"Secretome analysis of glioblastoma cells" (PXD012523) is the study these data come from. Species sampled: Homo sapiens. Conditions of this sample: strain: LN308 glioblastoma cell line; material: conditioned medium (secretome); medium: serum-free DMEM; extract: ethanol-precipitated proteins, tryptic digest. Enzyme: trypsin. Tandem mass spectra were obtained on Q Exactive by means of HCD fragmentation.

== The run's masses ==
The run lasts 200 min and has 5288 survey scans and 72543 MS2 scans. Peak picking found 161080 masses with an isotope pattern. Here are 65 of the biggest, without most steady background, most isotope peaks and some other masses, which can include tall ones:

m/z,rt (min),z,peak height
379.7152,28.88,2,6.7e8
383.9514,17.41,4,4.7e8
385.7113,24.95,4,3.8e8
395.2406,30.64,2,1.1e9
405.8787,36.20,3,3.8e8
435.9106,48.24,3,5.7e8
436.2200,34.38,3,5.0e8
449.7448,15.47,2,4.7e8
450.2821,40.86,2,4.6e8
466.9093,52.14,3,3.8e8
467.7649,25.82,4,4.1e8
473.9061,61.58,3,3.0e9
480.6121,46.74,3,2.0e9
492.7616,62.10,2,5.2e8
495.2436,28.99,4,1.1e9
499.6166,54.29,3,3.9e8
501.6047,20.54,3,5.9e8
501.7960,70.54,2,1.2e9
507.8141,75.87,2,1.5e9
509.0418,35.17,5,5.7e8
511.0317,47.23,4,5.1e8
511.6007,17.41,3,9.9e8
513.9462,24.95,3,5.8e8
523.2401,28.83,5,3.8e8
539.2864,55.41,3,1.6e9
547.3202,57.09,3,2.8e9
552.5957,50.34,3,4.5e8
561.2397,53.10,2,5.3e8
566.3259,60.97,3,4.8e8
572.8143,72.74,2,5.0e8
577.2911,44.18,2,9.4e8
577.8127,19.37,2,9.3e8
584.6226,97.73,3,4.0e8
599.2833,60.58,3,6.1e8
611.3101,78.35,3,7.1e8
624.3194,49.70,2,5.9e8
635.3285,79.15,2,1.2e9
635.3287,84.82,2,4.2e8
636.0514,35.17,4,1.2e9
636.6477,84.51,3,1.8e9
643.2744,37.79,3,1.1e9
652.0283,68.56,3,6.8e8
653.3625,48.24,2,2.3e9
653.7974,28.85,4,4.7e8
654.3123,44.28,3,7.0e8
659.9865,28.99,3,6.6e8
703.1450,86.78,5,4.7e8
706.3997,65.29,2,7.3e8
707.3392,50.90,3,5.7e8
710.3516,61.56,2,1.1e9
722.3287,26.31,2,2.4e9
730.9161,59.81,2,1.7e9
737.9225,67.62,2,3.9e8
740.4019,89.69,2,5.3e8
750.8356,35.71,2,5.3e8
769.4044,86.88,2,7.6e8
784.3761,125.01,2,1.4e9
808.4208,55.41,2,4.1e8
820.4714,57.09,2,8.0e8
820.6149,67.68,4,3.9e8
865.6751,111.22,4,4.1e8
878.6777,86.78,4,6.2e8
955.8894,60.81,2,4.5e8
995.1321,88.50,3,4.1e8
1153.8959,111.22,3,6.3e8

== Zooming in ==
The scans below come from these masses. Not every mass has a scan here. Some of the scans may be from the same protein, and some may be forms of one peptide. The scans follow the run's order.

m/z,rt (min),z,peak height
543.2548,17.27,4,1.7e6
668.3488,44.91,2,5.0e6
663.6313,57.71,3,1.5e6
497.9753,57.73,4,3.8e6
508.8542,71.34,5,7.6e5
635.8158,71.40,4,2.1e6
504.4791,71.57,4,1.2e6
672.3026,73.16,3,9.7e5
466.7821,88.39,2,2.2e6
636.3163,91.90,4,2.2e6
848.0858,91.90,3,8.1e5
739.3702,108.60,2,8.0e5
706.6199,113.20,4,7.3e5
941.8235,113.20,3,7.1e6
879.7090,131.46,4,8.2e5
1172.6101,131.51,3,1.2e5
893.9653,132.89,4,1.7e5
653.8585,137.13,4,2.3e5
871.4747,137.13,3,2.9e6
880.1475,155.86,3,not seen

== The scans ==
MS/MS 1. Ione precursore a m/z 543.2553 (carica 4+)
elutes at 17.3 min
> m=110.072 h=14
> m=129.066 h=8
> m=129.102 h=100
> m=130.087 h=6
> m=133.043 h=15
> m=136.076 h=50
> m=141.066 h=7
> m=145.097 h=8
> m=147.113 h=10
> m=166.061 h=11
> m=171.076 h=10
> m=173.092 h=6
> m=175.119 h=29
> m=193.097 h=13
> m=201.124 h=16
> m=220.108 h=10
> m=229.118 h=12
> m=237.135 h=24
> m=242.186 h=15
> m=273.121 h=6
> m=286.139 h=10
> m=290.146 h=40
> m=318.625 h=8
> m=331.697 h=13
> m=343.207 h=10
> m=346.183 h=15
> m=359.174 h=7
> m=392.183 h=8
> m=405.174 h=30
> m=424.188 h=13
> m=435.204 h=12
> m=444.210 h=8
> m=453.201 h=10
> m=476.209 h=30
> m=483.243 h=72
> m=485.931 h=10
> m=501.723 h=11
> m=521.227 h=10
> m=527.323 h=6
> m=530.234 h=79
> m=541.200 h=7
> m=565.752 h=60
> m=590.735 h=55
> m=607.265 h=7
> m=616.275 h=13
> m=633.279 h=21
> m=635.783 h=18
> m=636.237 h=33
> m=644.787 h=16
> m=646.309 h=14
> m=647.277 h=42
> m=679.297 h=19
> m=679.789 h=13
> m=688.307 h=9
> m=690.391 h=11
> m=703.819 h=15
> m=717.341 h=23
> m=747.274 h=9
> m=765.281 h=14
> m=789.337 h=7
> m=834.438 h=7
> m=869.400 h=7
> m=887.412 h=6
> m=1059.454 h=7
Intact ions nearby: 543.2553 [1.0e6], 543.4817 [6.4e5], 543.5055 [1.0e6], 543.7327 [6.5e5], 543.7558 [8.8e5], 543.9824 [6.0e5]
Best match: no peptide assigned

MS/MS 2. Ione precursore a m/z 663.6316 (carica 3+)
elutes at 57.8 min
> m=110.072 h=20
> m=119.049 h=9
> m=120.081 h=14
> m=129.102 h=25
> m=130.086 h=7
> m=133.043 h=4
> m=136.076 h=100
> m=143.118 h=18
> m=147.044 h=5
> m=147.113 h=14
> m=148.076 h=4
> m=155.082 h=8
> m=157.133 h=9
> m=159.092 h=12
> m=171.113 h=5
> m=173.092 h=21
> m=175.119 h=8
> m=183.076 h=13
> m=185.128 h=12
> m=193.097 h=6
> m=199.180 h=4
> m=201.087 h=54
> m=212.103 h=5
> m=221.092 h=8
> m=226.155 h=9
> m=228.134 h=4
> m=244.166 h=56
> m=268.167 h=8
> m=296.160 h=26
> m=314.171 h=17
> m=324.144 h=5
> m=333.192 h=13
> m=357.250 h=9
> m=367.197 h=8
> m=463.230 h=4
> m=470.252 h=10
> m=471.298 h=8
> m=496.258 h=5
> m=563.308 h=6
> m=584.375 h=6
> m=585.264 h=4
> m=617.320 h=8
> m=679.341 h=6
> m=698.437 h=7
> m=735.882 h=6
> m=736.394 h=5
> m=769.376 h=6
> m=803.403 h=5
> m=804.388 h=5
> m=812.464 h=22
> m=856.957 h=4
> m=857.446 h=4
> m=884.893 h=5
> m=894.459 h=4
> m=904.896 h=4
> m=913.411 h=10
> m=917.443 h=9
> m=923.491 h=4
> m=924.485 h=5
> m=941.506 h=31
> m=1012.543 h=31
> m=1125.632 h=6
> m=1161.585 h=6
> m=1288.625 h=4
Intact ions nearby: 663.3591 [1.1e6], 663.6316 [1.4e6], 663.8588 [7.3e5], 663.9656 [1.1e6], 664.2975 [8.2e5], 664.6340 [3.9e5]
Best match: YGDNNHSQGVNWFHWK
P(correct): 99%
Other possibilities: none found
From: Tenascin (TNC, P24821)
Marked peaks: imm Y (136.076) | y1-H2O (129.102) | imm H (110.072) | imm F (120.081) | y1 (147.113) | y2 (333.192) | imm W (159.092) | y3 (470.252) | y15++ (913.411) | y6 (917.443) | y4 (617.320) | b2 (221.092) | y1-NH3 (130.086) | a2 (193.097) | y5 (803.403) | y14++ (884.893) | y15-NH3++ (904.896) | y10 (1288.625)
Probable second peptide in the scan: EALAENNLNLPK, 2+, precursor 663.36. Ions: b2 (201.087) | y2 (244.166) | b3 (314.171) | y3 (357.250) | y5 (584.375) | y7 (812.464) | y8 (941.506) | y9 (1012.543) | y10 (1125.632)

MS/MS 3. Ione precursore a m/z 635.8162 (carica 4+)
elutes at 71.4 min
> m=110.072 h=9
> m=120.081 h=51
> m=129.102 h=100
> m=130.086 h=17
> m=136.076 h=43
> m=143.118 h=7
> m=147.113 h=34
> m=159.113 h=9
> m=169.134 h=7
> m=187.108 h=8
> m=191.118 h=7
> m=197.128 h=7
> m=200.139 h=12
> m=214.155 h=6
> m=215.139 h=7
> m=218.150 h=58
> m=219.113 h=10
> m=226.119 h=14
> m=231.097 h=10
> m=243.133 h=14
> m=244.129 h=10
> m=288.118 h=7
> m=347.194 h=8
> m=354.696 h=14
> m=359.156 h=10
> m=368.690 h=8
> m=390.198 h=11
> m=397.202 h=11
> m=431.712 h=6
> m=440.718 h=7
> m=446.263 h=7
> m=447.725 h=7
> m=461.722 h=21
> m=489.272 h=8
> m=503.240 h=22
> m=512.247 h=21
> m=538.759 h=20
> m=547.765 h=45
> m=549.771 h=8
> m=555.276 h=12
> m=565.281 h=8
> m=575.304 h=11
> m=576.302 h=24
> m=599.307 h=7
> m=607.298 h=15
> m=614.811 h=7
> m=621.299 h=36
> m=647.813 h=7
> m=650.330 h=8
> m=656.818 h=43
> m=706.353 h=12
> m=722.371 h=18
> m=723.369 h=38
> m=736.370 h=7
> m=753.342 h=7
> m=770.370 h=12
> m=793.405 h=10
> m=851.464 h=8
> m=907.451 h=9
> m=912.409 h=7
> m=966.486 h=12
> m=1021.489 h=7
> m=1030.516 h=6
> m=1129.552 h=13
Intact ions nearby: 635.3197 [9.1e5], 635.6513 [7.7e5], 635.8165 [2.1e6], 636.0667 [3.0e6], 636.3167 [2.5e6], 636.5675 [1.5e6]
Best match: VDLRDHGETAFAVYDKFSVGDAK
P(correct): 99%
Other possibilities: none found
From: Tenascin (TNC, P24821)
Marked peaks: y1-H2O (129.102) | y2 (218.150) | imm F (120.081) | b10++ (547.765) | b12++ (656.818) | imm Y (136.076) | y7 (723.369) | b11++ (621.299) | y1 (147.113) | y6 (576.302) | b9-H2O++ (503.240) | b8++ (461.722) | b9++ (512.247) | b10-H2O++ (538.759) | y1-NH3 (130.086) | y10 (1129.552) | y9 (966.486) | b13++ (706.353) | y2-H2O (200.139) | b7++ (397.202) | y4 (390.198) | internal AF (219.113) | b7 (793.405) | internal ET (231.097) | imm H (110.072) | y10++ (565.281) | a2 (187.108) | y12++ (650.330) | b6++ (368.690) | y8 (851.464) | y5 (489.272) | b5 (599.307) | y11++ (614.811) | b6 (736.370) | internal GET (288.118) | internal AF-CO (191.118) | b12-H2O++ (647.813)
Probable second peptide in the scan: KDDPVTNLNNAFEVAEK, 3+, precursor 635.32. Ions: b2 (244.129) | y3 (347.194) | b3 (359.156) | y4 (446.263) | b5 (555.276) | y5 (575.304) | y6 (722.371) | b7 (770.370) | y8 (907.451) | y9 (1021.489)

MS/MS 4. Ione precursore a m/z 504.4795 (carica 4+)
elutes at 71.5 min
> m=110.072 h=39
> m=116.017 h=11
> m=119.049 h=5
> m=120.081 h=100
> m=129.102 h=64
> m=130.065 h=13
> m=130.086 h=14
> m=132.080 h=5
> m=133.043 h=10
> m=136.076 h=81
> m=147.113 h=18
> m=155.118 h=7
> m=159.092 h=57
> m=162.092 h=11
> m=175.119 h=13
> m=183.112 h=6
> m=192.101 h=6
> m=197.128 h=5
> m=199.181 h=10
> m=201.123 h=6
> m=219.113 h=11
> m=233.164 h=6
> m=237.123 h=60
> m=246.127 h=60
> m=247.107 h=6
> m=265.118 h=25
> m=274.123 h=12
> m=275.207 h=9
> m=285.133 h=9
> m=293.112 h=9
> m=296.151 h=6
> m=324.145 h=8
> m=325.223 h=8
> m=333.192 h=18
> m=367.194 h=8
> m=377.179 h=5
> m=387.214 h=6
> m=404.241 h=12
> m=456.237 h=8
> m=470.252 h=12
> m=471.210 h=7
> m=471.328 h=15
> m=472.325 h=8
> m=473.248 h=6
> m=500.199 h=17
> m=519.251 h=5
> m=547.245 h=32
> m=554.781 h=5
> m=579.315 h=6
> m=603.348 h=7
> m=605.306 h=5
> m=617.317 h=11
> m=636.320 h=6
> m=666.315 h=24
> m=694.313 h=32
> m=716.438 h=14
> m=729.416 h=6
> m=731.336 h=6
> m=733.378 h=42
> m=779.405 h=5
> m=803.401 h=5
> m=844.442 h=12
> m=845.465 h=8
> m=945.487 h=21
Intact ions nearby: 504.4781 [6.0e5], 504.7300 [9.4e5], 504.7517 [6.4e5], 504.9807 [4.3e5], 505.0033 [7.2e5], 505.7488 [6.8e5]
Best match: (+26.02)-YGDNNHSQGVNWFHWK
P(correct): 35%
Other possibilities: none found
From: Tenascin (TNC, P24821), if the peptide is right
Marked peaks: imm F (120.081) | imm Y (136.076) | y1-H2O (129.102) | imm W (159.092) | imm H (110.072) | y1 (147.113) | y2 (333.192) | b9++ (500.199) | y1-NH3 (130.086) | y3 (470.252) | y4 (617.317) | a1 (162.092) | a2 (219.113) | b2 (247.107) | y5 (803.401)

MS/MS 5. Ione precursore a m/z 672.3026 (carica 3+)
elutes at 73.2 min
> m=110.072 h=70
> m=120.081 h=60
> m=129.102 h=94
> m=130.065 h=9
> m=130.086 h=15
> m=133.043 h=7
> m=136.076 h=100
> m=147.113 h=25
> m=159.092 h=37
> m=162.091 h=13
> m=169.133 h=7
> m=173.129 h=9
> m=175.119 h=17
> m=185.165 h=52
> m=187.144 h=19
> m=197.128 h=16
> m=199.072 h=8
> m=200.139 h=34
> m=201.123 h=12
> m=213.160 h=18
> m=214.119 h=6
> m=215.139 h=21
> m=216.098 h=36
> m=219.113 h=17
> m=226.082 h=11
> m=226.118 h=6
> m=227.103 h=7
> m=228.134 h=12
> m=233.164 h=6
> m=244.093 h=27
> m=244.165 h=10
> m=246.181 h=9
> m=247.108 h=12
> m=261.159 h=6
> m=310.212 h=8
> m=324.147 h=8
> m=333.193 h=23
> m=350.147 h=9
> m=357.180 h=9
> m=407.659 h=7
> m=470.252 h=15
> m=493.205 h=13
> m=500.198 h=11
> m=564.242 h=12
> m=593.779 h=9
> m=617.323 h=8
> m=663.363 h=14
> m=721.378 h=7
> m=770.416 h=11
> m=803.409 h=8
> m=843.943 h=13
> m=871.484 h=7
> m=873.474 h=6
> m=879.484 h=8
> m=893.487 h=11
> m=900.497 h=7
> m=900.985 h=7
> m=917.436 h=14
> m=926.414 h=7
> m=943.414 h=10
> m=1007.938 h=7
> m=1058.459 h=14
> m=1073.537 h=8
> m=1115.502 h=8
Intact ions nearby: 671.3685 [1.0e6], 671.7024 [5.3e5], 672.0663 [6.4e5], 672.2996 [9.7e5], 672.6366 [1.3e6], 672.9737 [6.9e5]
Against scan 2, this peptide measures about 26.01 Da heavier. The peaks in common include that scan's y1, y2, y3, y4, y5 and y6. Moved by the same mass: that scan's b2 to 247.108.
Best match: (+26.02)-YGDNNHSQGVNWFHWK
P(correct): 75%
Other possibilities: none found
From: Tenascin (TNC, P24821), if the peptide is right
Marked peaks: imm Y (136.076) | y1-H2O (129.102) | imm H (110.072) | imm F (120.081) | imm W (159.092) | y1 (147.113) | y2 (333.193) | a2 (219.113) | y1-NH3 (130.086) | y3 (470.252) | y6 (917.436) | a1 (162.091) | b2 (247.108) | b9++ (500.198) | y4 (617.323) | y5 (803.409) | y8 (1073.537) | b7++ (407.659)

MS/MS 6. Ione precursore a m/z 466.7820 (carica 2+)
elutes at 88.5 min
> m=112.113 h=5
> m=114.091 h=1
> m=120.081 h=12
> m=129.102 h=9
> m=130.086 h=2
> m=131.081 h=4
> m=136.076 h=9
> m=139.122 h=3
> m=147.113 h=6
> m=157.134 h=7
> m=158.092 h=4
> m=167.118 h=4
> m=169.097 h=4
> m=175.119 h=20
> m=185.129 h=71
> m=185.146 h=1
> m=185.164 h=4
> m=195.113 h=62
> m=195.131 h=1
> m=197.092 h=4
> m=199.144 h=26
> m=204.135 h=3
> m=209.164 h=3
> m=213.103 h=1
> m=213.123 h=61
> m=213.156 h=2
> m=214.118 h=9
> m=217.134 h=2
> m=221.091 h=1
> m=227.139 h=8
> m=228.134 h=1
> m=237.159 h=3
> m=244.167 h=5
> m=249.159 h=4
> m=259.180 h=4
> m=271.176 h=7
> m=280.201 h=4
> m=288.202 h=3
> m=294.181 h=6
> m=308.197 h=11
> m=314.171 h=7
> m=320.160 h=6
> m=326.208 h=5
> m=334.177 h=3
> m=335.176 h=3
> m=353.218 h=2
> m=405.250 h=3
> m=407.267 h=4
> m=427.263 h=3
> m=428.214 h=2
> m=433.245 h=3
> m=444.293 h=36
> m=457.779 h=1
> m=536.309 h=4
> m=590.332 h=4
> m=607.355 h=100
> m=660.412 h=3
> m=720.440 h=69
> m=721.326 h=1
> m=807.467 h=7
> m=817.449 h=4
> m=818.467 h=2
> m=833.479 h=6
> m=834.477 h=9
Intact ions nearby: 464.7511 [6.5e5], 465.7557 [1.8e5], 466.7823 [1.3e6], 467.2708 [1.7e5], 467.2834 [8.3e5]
Best match: (+26.02)-VSIYGVIR
P(correct): 85%
Other possibilities: none found
From: Tenascin (TNC, P24821)
Marked peaks: y5 (607.355) | a2 (185.129) | y6 (720.440) | b2-H2O (195.113) | b2 (213.123) | y4 (444.293) | y1 (175.119) | b3-H2O (308.197) | imm Y (136.076) | y2-NH3 (271.176) | y7 (807.467) | internal YGV (320.160) | b3 (326.208) | y1-NH3 (158.092) | y5-NH3 (590.332) | y4-NH3 (427.263) | internal IYG (334.177) | internal IYGV (433.245) | y2 (288.202) | internal YG (221.091) | precursor-H2O++ (457.779)

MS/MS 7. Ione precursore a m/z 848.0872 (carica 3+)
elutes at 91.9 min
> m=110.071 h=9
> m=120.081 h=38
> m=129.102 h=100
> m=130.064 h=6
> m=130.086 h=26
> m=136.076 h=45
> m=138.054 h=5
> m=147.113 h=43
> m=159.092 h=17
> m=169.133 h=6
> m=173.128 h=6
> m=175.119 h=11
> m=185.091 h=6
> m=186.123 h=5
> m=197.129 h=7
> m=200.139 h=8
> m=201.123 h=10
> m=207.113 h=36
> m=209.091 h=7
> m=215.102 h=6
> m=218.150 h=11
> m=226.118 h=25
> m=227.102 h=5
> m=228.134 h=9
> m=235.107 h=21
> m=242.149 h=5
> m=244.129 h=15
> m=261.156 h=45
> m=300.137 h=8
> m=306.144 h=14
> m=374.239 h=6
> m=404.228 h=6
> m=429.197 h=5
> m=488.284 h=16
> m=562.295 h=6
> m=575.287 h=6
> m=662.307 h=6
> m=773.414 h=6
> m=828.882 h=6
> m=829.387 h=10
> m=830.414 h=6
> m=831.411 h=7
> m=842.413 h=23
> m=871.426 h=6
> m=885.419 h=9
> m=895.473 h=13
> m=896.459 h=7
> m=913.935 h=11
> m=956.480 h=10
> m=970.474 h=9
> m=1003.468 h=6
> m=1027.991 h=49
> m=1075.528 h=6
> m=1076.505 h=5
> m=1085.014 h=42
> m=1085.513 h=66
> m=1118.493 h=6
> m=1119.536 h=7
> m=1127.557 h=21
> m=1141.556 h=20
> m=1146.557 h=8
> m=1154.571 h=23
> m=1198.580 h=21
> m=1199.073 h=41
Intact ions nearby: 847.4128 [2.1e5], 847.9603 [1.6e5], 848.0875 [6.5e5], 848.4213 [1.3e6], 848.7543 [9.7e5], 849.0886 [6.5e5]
Best match: AYAAGFGDRREEFWLGLDNLNK
P(correct): 99%
Other possibilities: none found
From: Tenascin (TNC, P24821)
Marked peaks: y1-H2O (129.102) | b19++ iso1 (1085.513) | b18++ (1027.991) | y2 (261.156) | imm Y (136.076) | y1 (147.113) | b19++ (1085.014) | b21++ iso1 (1199.073) | imm F (120.081) | a2 (207.113) | y1-NH3 (130.086) | y20++ (1154.571) | precursor-NH3+++ (842.413) | b21++ (1198.580) | b2 (235.107) | b20++ (1141.556) | imm W (159.092) | y4 (488.284) | y2-NH3 (244.129) | b3 (306.144) | y14++ (895.473) | b16++ (913.935) | b14++ iso1 (829.387) | internal NL (228.134) | b17++ (970.474) | b15++ (885.419) | internal NL-CO (200.139) | y7 (773.414) | y3 (374.239) | b14++ (828.882) | b12++ (662.307) | b19-NH3++ (1076.505)

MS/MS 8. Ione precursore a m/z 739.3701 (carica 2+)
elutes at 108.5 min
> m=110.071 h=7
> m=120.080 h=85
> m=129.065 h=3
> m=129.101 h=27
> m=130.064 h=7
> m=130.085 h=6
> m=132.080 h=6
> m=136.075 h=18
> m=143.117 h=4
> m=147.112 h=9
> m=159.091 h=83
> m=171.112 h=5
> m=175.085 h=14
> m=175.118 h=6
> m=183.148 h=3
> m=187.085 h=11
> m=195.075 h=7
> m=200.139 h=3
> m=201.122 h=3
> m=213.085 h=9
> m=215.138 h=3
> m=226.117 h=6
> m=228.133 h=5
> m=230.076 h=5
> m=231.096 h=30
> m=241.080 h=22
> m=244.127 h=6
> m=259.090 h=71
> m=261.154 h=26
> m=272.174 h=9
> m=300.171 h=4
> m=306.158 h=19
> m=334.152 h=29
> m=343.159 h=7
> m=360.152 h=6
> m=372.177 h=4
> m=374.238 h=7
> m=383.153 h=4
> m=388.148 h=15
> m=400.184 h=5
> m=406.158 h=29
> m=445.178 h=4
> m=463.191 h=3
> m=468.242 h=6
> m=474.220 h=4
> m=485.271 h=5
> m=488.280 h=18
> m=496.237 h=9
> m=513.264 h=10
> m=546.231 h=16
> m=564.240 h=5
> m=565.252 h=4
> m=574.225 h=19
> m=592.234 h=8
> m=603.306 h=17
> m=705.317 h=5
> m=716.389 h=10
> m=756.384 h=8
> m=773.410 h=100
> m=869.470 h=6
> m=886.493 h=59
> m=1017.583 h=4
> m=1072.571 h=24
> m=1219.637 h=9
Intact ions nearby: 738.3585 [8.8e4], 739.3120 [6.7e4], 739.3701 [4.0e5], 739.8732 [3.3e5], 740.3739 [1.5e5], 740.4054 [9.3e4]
Relative to scan 7, this peptide measures about 1064.51 Da lighter. Recurring here: that scan's y1, y2, y3, y4 and y7.
Best match: EEFWLGLDNLNK
P(correct): 99%
Other possibilities: none found
From: Tenascin (TNC, P24821)
Marked peaks: y7 (773.410) | imm F (120.080) | imm W (159.091) | b2 (259.090) | y8 (886.493) | a2 (231.096) | b3 (406.158) | internal FW (334.152) | y1-H2O (129.101) | y2 (261.154) | y9 (1072.571) | b2-H2O (241.080) | internal FW-CO (306.158) | b4-H2O (574.225) | y4 (488.280) | y5 (603.306) | b3-H2O (388.148) | y6 (716.389) | y10 (1219.637) | y1 (147.112) | internal WL-CO (272.174) | y7-NH3 (756.384) | b4 (592.234) | y3 (374.238) | internal LDN (343.159) | y2-NH3 (244.127) | y1-NH3 (130.085) | y8-NH3 (869.470) | internal NL (228.133) | a4 (564.240) | internal LG (171.112) | internal DN (230.076) | b5 (705.317) | internal LG-CO (143.117) | internal WL (300.171) | internal EFW (463.191) | internal NL-CO (200.139)

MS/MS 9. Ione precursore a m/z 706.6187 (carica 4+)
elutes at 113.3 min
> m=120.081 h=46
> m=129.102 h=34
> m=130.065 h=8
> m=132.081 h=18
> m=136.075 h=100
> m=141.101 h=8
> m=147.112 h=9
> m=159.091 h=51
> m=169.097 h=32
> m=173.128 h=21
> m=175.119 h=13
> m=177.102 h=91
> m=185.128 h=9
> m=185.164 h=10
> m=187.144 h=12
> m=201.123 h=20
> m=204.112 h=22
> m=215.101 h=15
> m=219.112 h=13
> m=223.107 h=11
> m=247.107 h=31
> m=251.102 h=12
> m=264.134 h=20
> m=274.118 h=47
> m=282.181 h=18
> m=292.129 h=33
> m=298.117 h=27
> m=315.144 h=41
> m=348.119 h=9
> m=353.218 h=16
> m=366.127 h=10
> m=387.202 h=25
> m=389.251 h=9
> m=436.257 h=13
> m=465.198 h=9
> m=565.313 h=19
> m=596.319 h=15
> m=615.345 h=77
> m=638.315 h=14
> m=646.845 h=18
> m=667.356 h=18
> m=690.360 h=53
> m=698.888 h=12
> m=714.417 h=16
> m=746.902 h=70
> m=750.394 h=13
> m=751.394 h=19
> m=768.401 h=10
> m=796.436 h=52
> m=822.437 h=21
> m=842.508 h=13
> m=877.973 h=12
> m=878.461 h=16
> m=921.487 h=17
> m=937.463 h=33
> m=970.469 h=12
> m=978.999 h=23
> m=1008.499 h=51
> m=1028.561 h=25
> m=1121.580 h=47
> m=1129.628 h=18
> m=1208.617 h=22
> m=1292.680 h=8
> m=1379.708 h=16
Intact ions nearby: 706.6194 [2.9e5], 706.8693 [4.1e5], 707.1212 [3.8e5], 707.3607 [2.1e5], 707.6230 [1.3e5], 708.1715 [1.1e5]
Best match: WQPAIATVDSYVISYTGEKVPEITR
P(correct): 99%
Other possibilities: none found
From: Tenascin (TNC, P24821)
Marked peaks: imm Y (136.075) | y5 (615.345) | y13++ (746.902) | y12++ (690.360) | y14++ (796.436) | imm W (159.091) | b2 (315.144) | internal PA (169.097) | b2-NH3 (298.117) | y9 (1028.561) | y17++ (978.999) | internal TV-CO (173.128) | internal TV (201.123) | y10++ (565.313) | y11++ (646.845) | b6 (667.356) | internal PAI (282.181) | y10 (1129.628) | y16++ (921.487) | y6 (714.417) | internal PAIA (353.218) | y12 (1379.708) | b5 (596.319) | internal VD (215.101) | y7 (842.508) | b7-H2O (750.394) | y1 (175.119) | y15++ (877.973) | internal SY (251.102) | internal SY-CO (223.107) | internal DSY (366.127) | b7 (768.401) | internal AI (185.128) | internal DSY-H2O (348.119) | internal VDSY (465.198) | y3 (389.251) | y11 (1292.680) | internal PA-CO (141.101)

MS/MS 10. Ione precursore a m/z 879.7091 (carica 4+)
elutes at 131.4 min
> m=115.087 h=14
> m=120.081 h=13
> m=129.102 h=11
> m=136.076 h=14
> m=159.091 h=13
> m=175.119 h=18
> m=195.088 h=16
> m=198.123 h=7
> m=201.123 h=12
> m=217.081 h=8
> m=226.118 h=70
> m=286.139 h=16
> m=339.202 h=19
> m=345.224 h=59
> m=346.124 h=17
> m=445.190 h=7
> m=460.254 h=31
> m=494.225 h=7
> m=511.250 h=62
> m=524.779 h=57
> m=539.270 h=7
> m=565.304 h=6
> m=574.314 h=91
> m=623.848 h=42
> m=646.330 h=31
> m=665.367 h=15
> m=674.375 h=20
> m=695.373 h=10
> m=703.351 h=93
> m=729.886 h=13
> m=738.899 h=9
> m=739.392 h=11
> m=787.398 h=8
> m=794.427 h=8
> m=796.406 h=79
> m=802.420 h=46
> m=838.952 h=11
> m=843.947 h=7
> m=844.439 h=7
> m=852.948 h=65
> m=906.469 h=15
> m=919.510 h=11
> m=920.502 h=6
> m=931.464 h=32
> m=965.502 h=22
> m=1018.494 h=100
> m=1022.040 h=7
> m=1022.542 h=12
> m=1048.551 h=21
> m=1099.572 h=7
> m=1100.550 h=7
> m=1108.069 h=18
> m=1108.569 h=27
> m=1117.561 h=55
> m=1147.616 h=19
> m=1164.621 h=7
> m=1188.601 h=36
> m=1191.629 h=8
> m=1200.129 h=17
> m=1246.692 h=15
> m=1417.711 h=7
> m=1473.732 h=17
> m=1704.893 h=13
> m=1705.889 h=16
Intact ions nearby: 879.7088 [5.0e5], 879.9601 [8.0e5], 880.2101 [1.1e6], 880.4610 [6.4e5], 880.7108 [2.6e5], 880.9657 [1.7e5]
Best match: GHSTRPLAVEVVTEDLPQLGDLAVSEVGWDGLR
P(correct): 99%
Other possibilities: none found
From: Tenascin (TNC, P24821)
Marked peaks: y9 (1018.494) | y6 (703.351) | b11++ (574.314) | b15++ (796.406) | internal PQ (226.118) | b16++ (852.948) | internal PQLGD (511.250) | y3 (345.224) | b10++ (524.779) | y10 (1117.561) | y7 (802.420) | b12++ (623.848) | y11 (1188.601) | y8 (931.464) | y5 (646.330) | y4 (460.254) | b21++ iso1 (1108.569) | b18++ (965.502) | b10 (1048.551) | b13++ (674.375) | internal LPQ (339.202) | b11 (1147.616) | b21++ (1108.069) | y1 (175.119) | y14 (1473.732) | b23++ (1200.129) | internal TED (346.124) | b16 iso1 (1705.889) | internal LGD (286.139) | b2 (195.088) | b12 (1246.692) | b13-H2O++ (665.367) | y17++ (906.469) | b16 (1704.893) | imm W (159.091) | b14-H2O++ (729.886) | b19++ iso1 (1022.542) | internal VT (201.123) | b9 (919.510) | b14++ (738.899) | b15-H2O++ (787.398) | internal SE (217.081) | b22++ (1164.621) | b16-NH3++ (844.439) | internal PQ-CO (198.123) | internal VTED (445.190) | b19++ (1022.040) | b16-H2O++ (843.947) | b5 (539.270) | b11-H2O++ (565.304)

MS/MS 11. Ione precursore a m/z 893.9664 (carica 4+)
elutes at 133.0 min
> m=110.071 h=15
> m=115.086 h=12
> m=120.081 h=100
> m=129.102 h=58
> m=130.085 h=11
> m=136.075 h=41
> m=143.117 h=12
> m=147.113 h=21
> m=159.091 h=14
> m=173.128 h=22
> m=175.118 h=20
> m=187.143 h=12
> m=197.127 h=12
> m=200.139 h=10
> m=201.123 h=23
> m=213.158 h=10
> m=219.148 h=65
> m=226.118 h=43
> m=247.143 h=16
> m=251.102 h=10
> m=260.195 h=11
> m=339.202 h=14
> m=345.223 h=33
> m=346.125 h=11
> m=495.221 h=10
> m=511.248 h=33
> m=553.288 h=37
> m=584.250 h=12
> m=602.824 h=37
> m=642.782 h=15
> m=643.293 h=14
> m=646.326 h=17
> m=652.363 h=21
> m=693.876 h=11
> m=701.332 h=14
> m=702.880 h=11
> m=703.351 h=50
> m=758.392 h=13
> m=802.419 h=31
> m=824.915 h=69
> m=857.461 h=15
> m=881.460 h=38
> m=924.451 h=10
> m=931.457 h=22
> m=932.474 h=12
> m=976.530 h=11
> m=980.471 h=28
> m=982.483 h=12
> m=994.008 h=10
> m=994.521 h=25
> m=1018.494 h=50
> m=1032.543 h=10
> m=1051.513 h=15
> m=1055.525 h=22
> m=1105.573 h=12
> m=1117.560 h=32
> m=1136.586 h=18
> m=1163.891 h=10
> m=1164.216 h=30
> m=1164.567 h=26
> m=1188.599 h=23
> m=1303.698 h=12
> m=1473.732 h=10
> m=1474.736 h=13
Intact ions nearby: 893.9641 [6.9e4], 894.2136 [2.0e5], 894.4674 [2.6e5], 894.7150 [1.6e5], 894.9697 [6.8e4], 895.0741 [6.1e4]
Best match: GH(+57.02)STRPLAVEVVTEDLPQLGDLAVSEVGWDGLR
P(correct): 40%
Other possibilities: (+57.02)-GHSTRPLAVEVVTEDLPQLGDLAVSEVGWDGLR, probability 20%
The site of the modification is ambiguous.
From: Tenascin (TNC, P24821), if the peptide is right
Marked peaks (best match): b15++ (824.915) | y6 (703.351) | y9 (1018.494) | internal PQ (226.118) | b16++ (881.460) | b11++ (602.824) | b10++ (553.288) | y3 (345.223) | internal PQLGD (511.248) | y10 (1117.560) | y7 (802.419) | internal VT (201.123) | y11 (1188.599) | y8 (931.457) | internal VT-CO (173.128) | b12++ (652.363) | y1 (175.118) | b21++ (1136.586) | y5 (646.326) | imm H (110.071) | imm W (159.091) | internal LPQ (339.202) | b14-H2O++ (758.392) | y14 iso1 (1474.736) | b10 (1105.573) | b12 (1303.698) | b13++ (702.880) | internal TED (346.125) | b9 (976.530) | b13-H2O++ (693.876) | b18++ (994.008) | y14 (1473.732)

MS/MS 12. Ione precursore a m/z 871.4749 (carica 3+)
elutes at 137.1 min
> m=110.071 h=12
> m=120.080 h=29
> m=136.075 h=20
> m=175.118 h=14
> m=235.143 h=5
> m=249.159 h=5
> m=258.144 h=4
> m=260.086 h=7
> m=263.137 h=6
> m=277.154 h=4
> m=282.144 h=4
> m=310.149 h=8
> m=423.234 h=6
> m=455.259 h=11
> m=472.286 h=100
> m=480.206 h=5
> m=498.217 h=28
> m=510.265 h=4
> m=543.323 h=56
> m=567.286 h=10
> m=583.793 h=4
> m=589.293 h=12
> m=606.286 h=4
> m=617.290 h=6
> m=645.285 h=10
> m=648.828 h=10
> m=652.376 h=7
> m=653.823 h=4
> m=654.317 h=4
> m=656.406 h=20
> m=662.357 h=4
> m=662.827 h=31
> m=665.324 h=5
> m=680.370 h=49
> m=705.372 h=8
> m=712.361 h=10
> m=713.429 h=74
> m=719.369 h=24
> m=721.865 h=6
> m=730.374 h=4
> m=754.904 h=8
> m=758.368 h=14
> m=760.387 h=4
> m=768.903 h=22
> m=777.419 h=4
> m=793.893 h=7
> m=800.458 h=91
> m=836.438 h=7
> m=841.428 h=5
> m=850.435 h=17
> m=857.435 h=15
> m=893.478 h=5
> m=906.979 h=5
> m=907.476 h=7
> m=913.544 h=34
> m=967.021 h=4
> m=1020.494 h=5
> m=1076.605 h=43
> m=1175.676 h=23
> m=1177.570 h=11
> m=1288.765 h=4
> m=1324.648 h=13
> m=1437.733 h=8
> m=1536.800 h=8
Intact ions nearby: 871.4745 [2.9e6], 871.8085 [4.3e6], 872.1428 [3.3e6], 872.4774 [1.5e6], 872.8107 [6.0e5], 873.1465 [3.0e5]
Best match: TAHISGLPPSTDFIVYLSGLAPSIR
P(correct): 99%
Other possibilities: none found
From: Tenascin (TNC, P24821)
Marked peaks: y4 (472.286) | y8 (800.458) | y7 (713.429) | y5 (543.323) | b7 (680.370) | y10 (1076.605) | y9 (913.544) | b13++ (662.827) | imm F (120.080) | internal PPSTD (498.217) | b14++ (719.369) | y11 (1175.676) | b15++ (768.903) | imm Y (136.075) | y6 (656.406) | b16++ (850.435) | y1 (175.118) | b13 (1324.648) | b12++ (589.293) | imm H (110.071) | y4-NH3 (455.259) | b12 (1177.570) | b6 (567.286) | internal PPSTDF (645.285) | b15 (1536.800) | b3 (310.149) | b14 (1437.733) | a7 (652.376) | b17++ iso1 (907.476) | internal VY (263.137) | b4 (423.234) | b17++ (906.979) | internal YL-CO (249.159) | internal VY-CO (235.143) | b16-H2O++ (841.428) | b7-H2O (662.357) | internal PPS (282.144) | internal YL (277.154) | b8 (777.419) | y18++ (967.021) | internal ISG (258.144) | b5 (510.265) | y12 (1288.765) | b13-H2O++ (653.823)

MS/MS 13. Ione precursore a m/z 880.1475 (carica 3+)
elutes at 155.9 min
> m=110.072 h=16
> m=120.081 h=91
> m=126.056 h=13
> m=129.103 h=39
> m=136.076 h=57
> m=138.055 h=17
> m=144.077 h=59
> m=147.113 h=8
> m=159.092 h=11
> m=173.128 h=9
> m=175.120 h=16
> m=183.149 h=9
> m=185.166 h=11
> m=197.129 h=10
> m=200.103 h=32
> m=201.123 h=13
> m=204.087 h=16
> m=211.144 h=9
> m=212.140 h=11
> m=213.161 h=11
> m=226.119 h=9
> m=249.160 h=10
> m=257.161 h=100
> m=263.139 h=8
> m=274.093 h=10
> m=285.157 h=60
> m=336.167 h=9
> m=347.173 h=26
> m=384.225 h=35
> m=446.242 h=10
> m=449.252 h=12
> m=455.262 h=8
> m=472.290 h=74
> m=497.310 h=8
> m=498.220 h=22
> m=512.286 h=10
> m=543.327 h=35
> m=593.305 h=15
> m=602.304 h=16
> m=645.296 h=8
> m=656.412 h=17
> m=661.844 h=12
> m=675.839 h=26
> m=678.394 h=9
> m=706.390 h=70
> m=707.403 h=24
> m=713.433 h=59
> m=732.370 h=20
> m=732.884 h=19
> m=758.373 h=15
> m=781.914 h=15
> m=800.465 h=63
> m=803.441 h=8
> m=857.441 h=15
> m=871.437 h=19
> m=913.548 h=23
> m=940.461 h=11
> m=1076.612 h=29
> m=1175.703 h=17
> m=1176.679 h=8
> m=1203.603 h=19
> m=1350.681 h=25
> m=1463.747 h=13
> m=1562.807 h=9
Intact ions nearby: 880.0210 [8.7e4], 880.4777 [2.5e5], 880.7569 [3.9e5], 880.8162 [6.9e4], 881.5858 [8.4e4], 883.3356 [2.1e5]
Best match: (+26.02)-TAHISGLPPSTDFIVYLSGLAPSIR
P(correct): 25%
Other possibilities: none found
From: Tenascin (TNC, P24821), if the peptide is right
Marked peaks: imm F (120.081) | y4 (472.290) | b7 (706.390) | y8 (800.465) | y7 (713.433) | imm Y (136.076) | y5 (543.327) | y10 (1076.612) | b13++ (675.839) | b13 (1350.681) | y9 (913.548) | internal PPSTD (498.220) | b12 (1203.603) | y6 (656.412) | imm H (110.072) | b12++ (602.304) | y1 (175.120) | b6 (593.305) | b15++ (781.914) | b14 (1463.747) | internal IS (201.123) | b4 (449.252) | internal IV (213.161) | internal IV-CO (185.166) | internal LP-CO (183.149) | a7 (678.394) | b3 (336.167) | internal LP (211.144) | b15 (1562.807) | internal IS-CO (173.128) | y4-NH3 (455.262) | internal VY (263.139) | b8 (803.441)

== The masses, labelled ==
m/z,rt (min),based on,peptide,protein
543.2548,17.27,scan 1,no label,-
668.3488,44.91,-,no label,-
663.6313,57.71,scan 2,YGDNNHSQGVNWFHWK,TNC
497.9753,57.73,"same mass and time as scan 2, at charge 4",YGDNNHSQGVNWFHWK,TNC
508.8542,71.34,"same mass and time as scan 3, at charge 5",VDLRDHGETAFAVYDKFSVGDAK,TNC
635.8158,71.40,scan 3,VDLRDHGETAFAVYDKFSVGDAK,TNC
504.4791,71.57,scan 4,(+26.02)-YGDNNHSQGVNWFHWK (only a guess),"TNC, if the peptide is right"
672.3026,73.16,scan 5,(+26.02)-YGDNNHSQGVNWFHWK (uncertain),"TNC, if the peptide is right"
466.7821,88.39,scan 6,(+26.02)-VSIYGVIR,TNC
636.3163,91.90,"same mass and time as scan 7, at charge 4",AYAAGFGDRREEFWLGLDNLNK,TNC
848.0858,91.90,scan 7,AYAAGFGDRREEFWLGLDNLNK,TNC
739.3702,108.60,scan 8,EEFWLGLDNLNK,TNC
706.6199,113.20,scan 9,WQPAIATVDSYVISYTGEKVPEITR,TNC
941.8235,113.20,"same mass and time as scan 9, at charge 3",WQPAIATVDSYVISYTGEKVPEITR,TNC
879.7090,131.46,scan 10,GHSTRPLAVEVVTEDLPQLGDLAVSEVGWDGLR,TNC
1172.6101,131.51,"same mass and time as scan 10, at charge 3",GHSTRPLAVEVVTEDLPQLGDLAVSEVGWDGLR,TNC
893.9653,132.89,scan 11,GH(+57.02)STRPLAVEVVTEDLPQLGDLAVSEVGWDGLR (only a guess),"TNC, if the peptide is right"
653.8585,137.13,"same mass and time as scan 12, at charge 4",TAHISGLPPSTDFIVYLSGLAPSIR,TNC
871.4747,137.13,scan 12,TAHISGLPPSTDFIVYLSGLAPSIR,TNC
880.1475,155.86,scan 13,(+26.02)-TAHISGLPPSTDFIVYLSGLAPSIR (only a guess),"TNC, if the peptide is right"

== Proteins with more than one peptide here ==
- Scans 2, 3, 6, 7, 8, 9, 10 and 12: 8 peptides of Tenascin (TNC, P24821). These scans cover residues 1332-1364, 1415-1422, 1492-1516, 1819-1843, 2042-2063, 2074-2096 and 2158-2173 of its 2201 residues. Scans 4, 5, 11 and 13 may belong here too.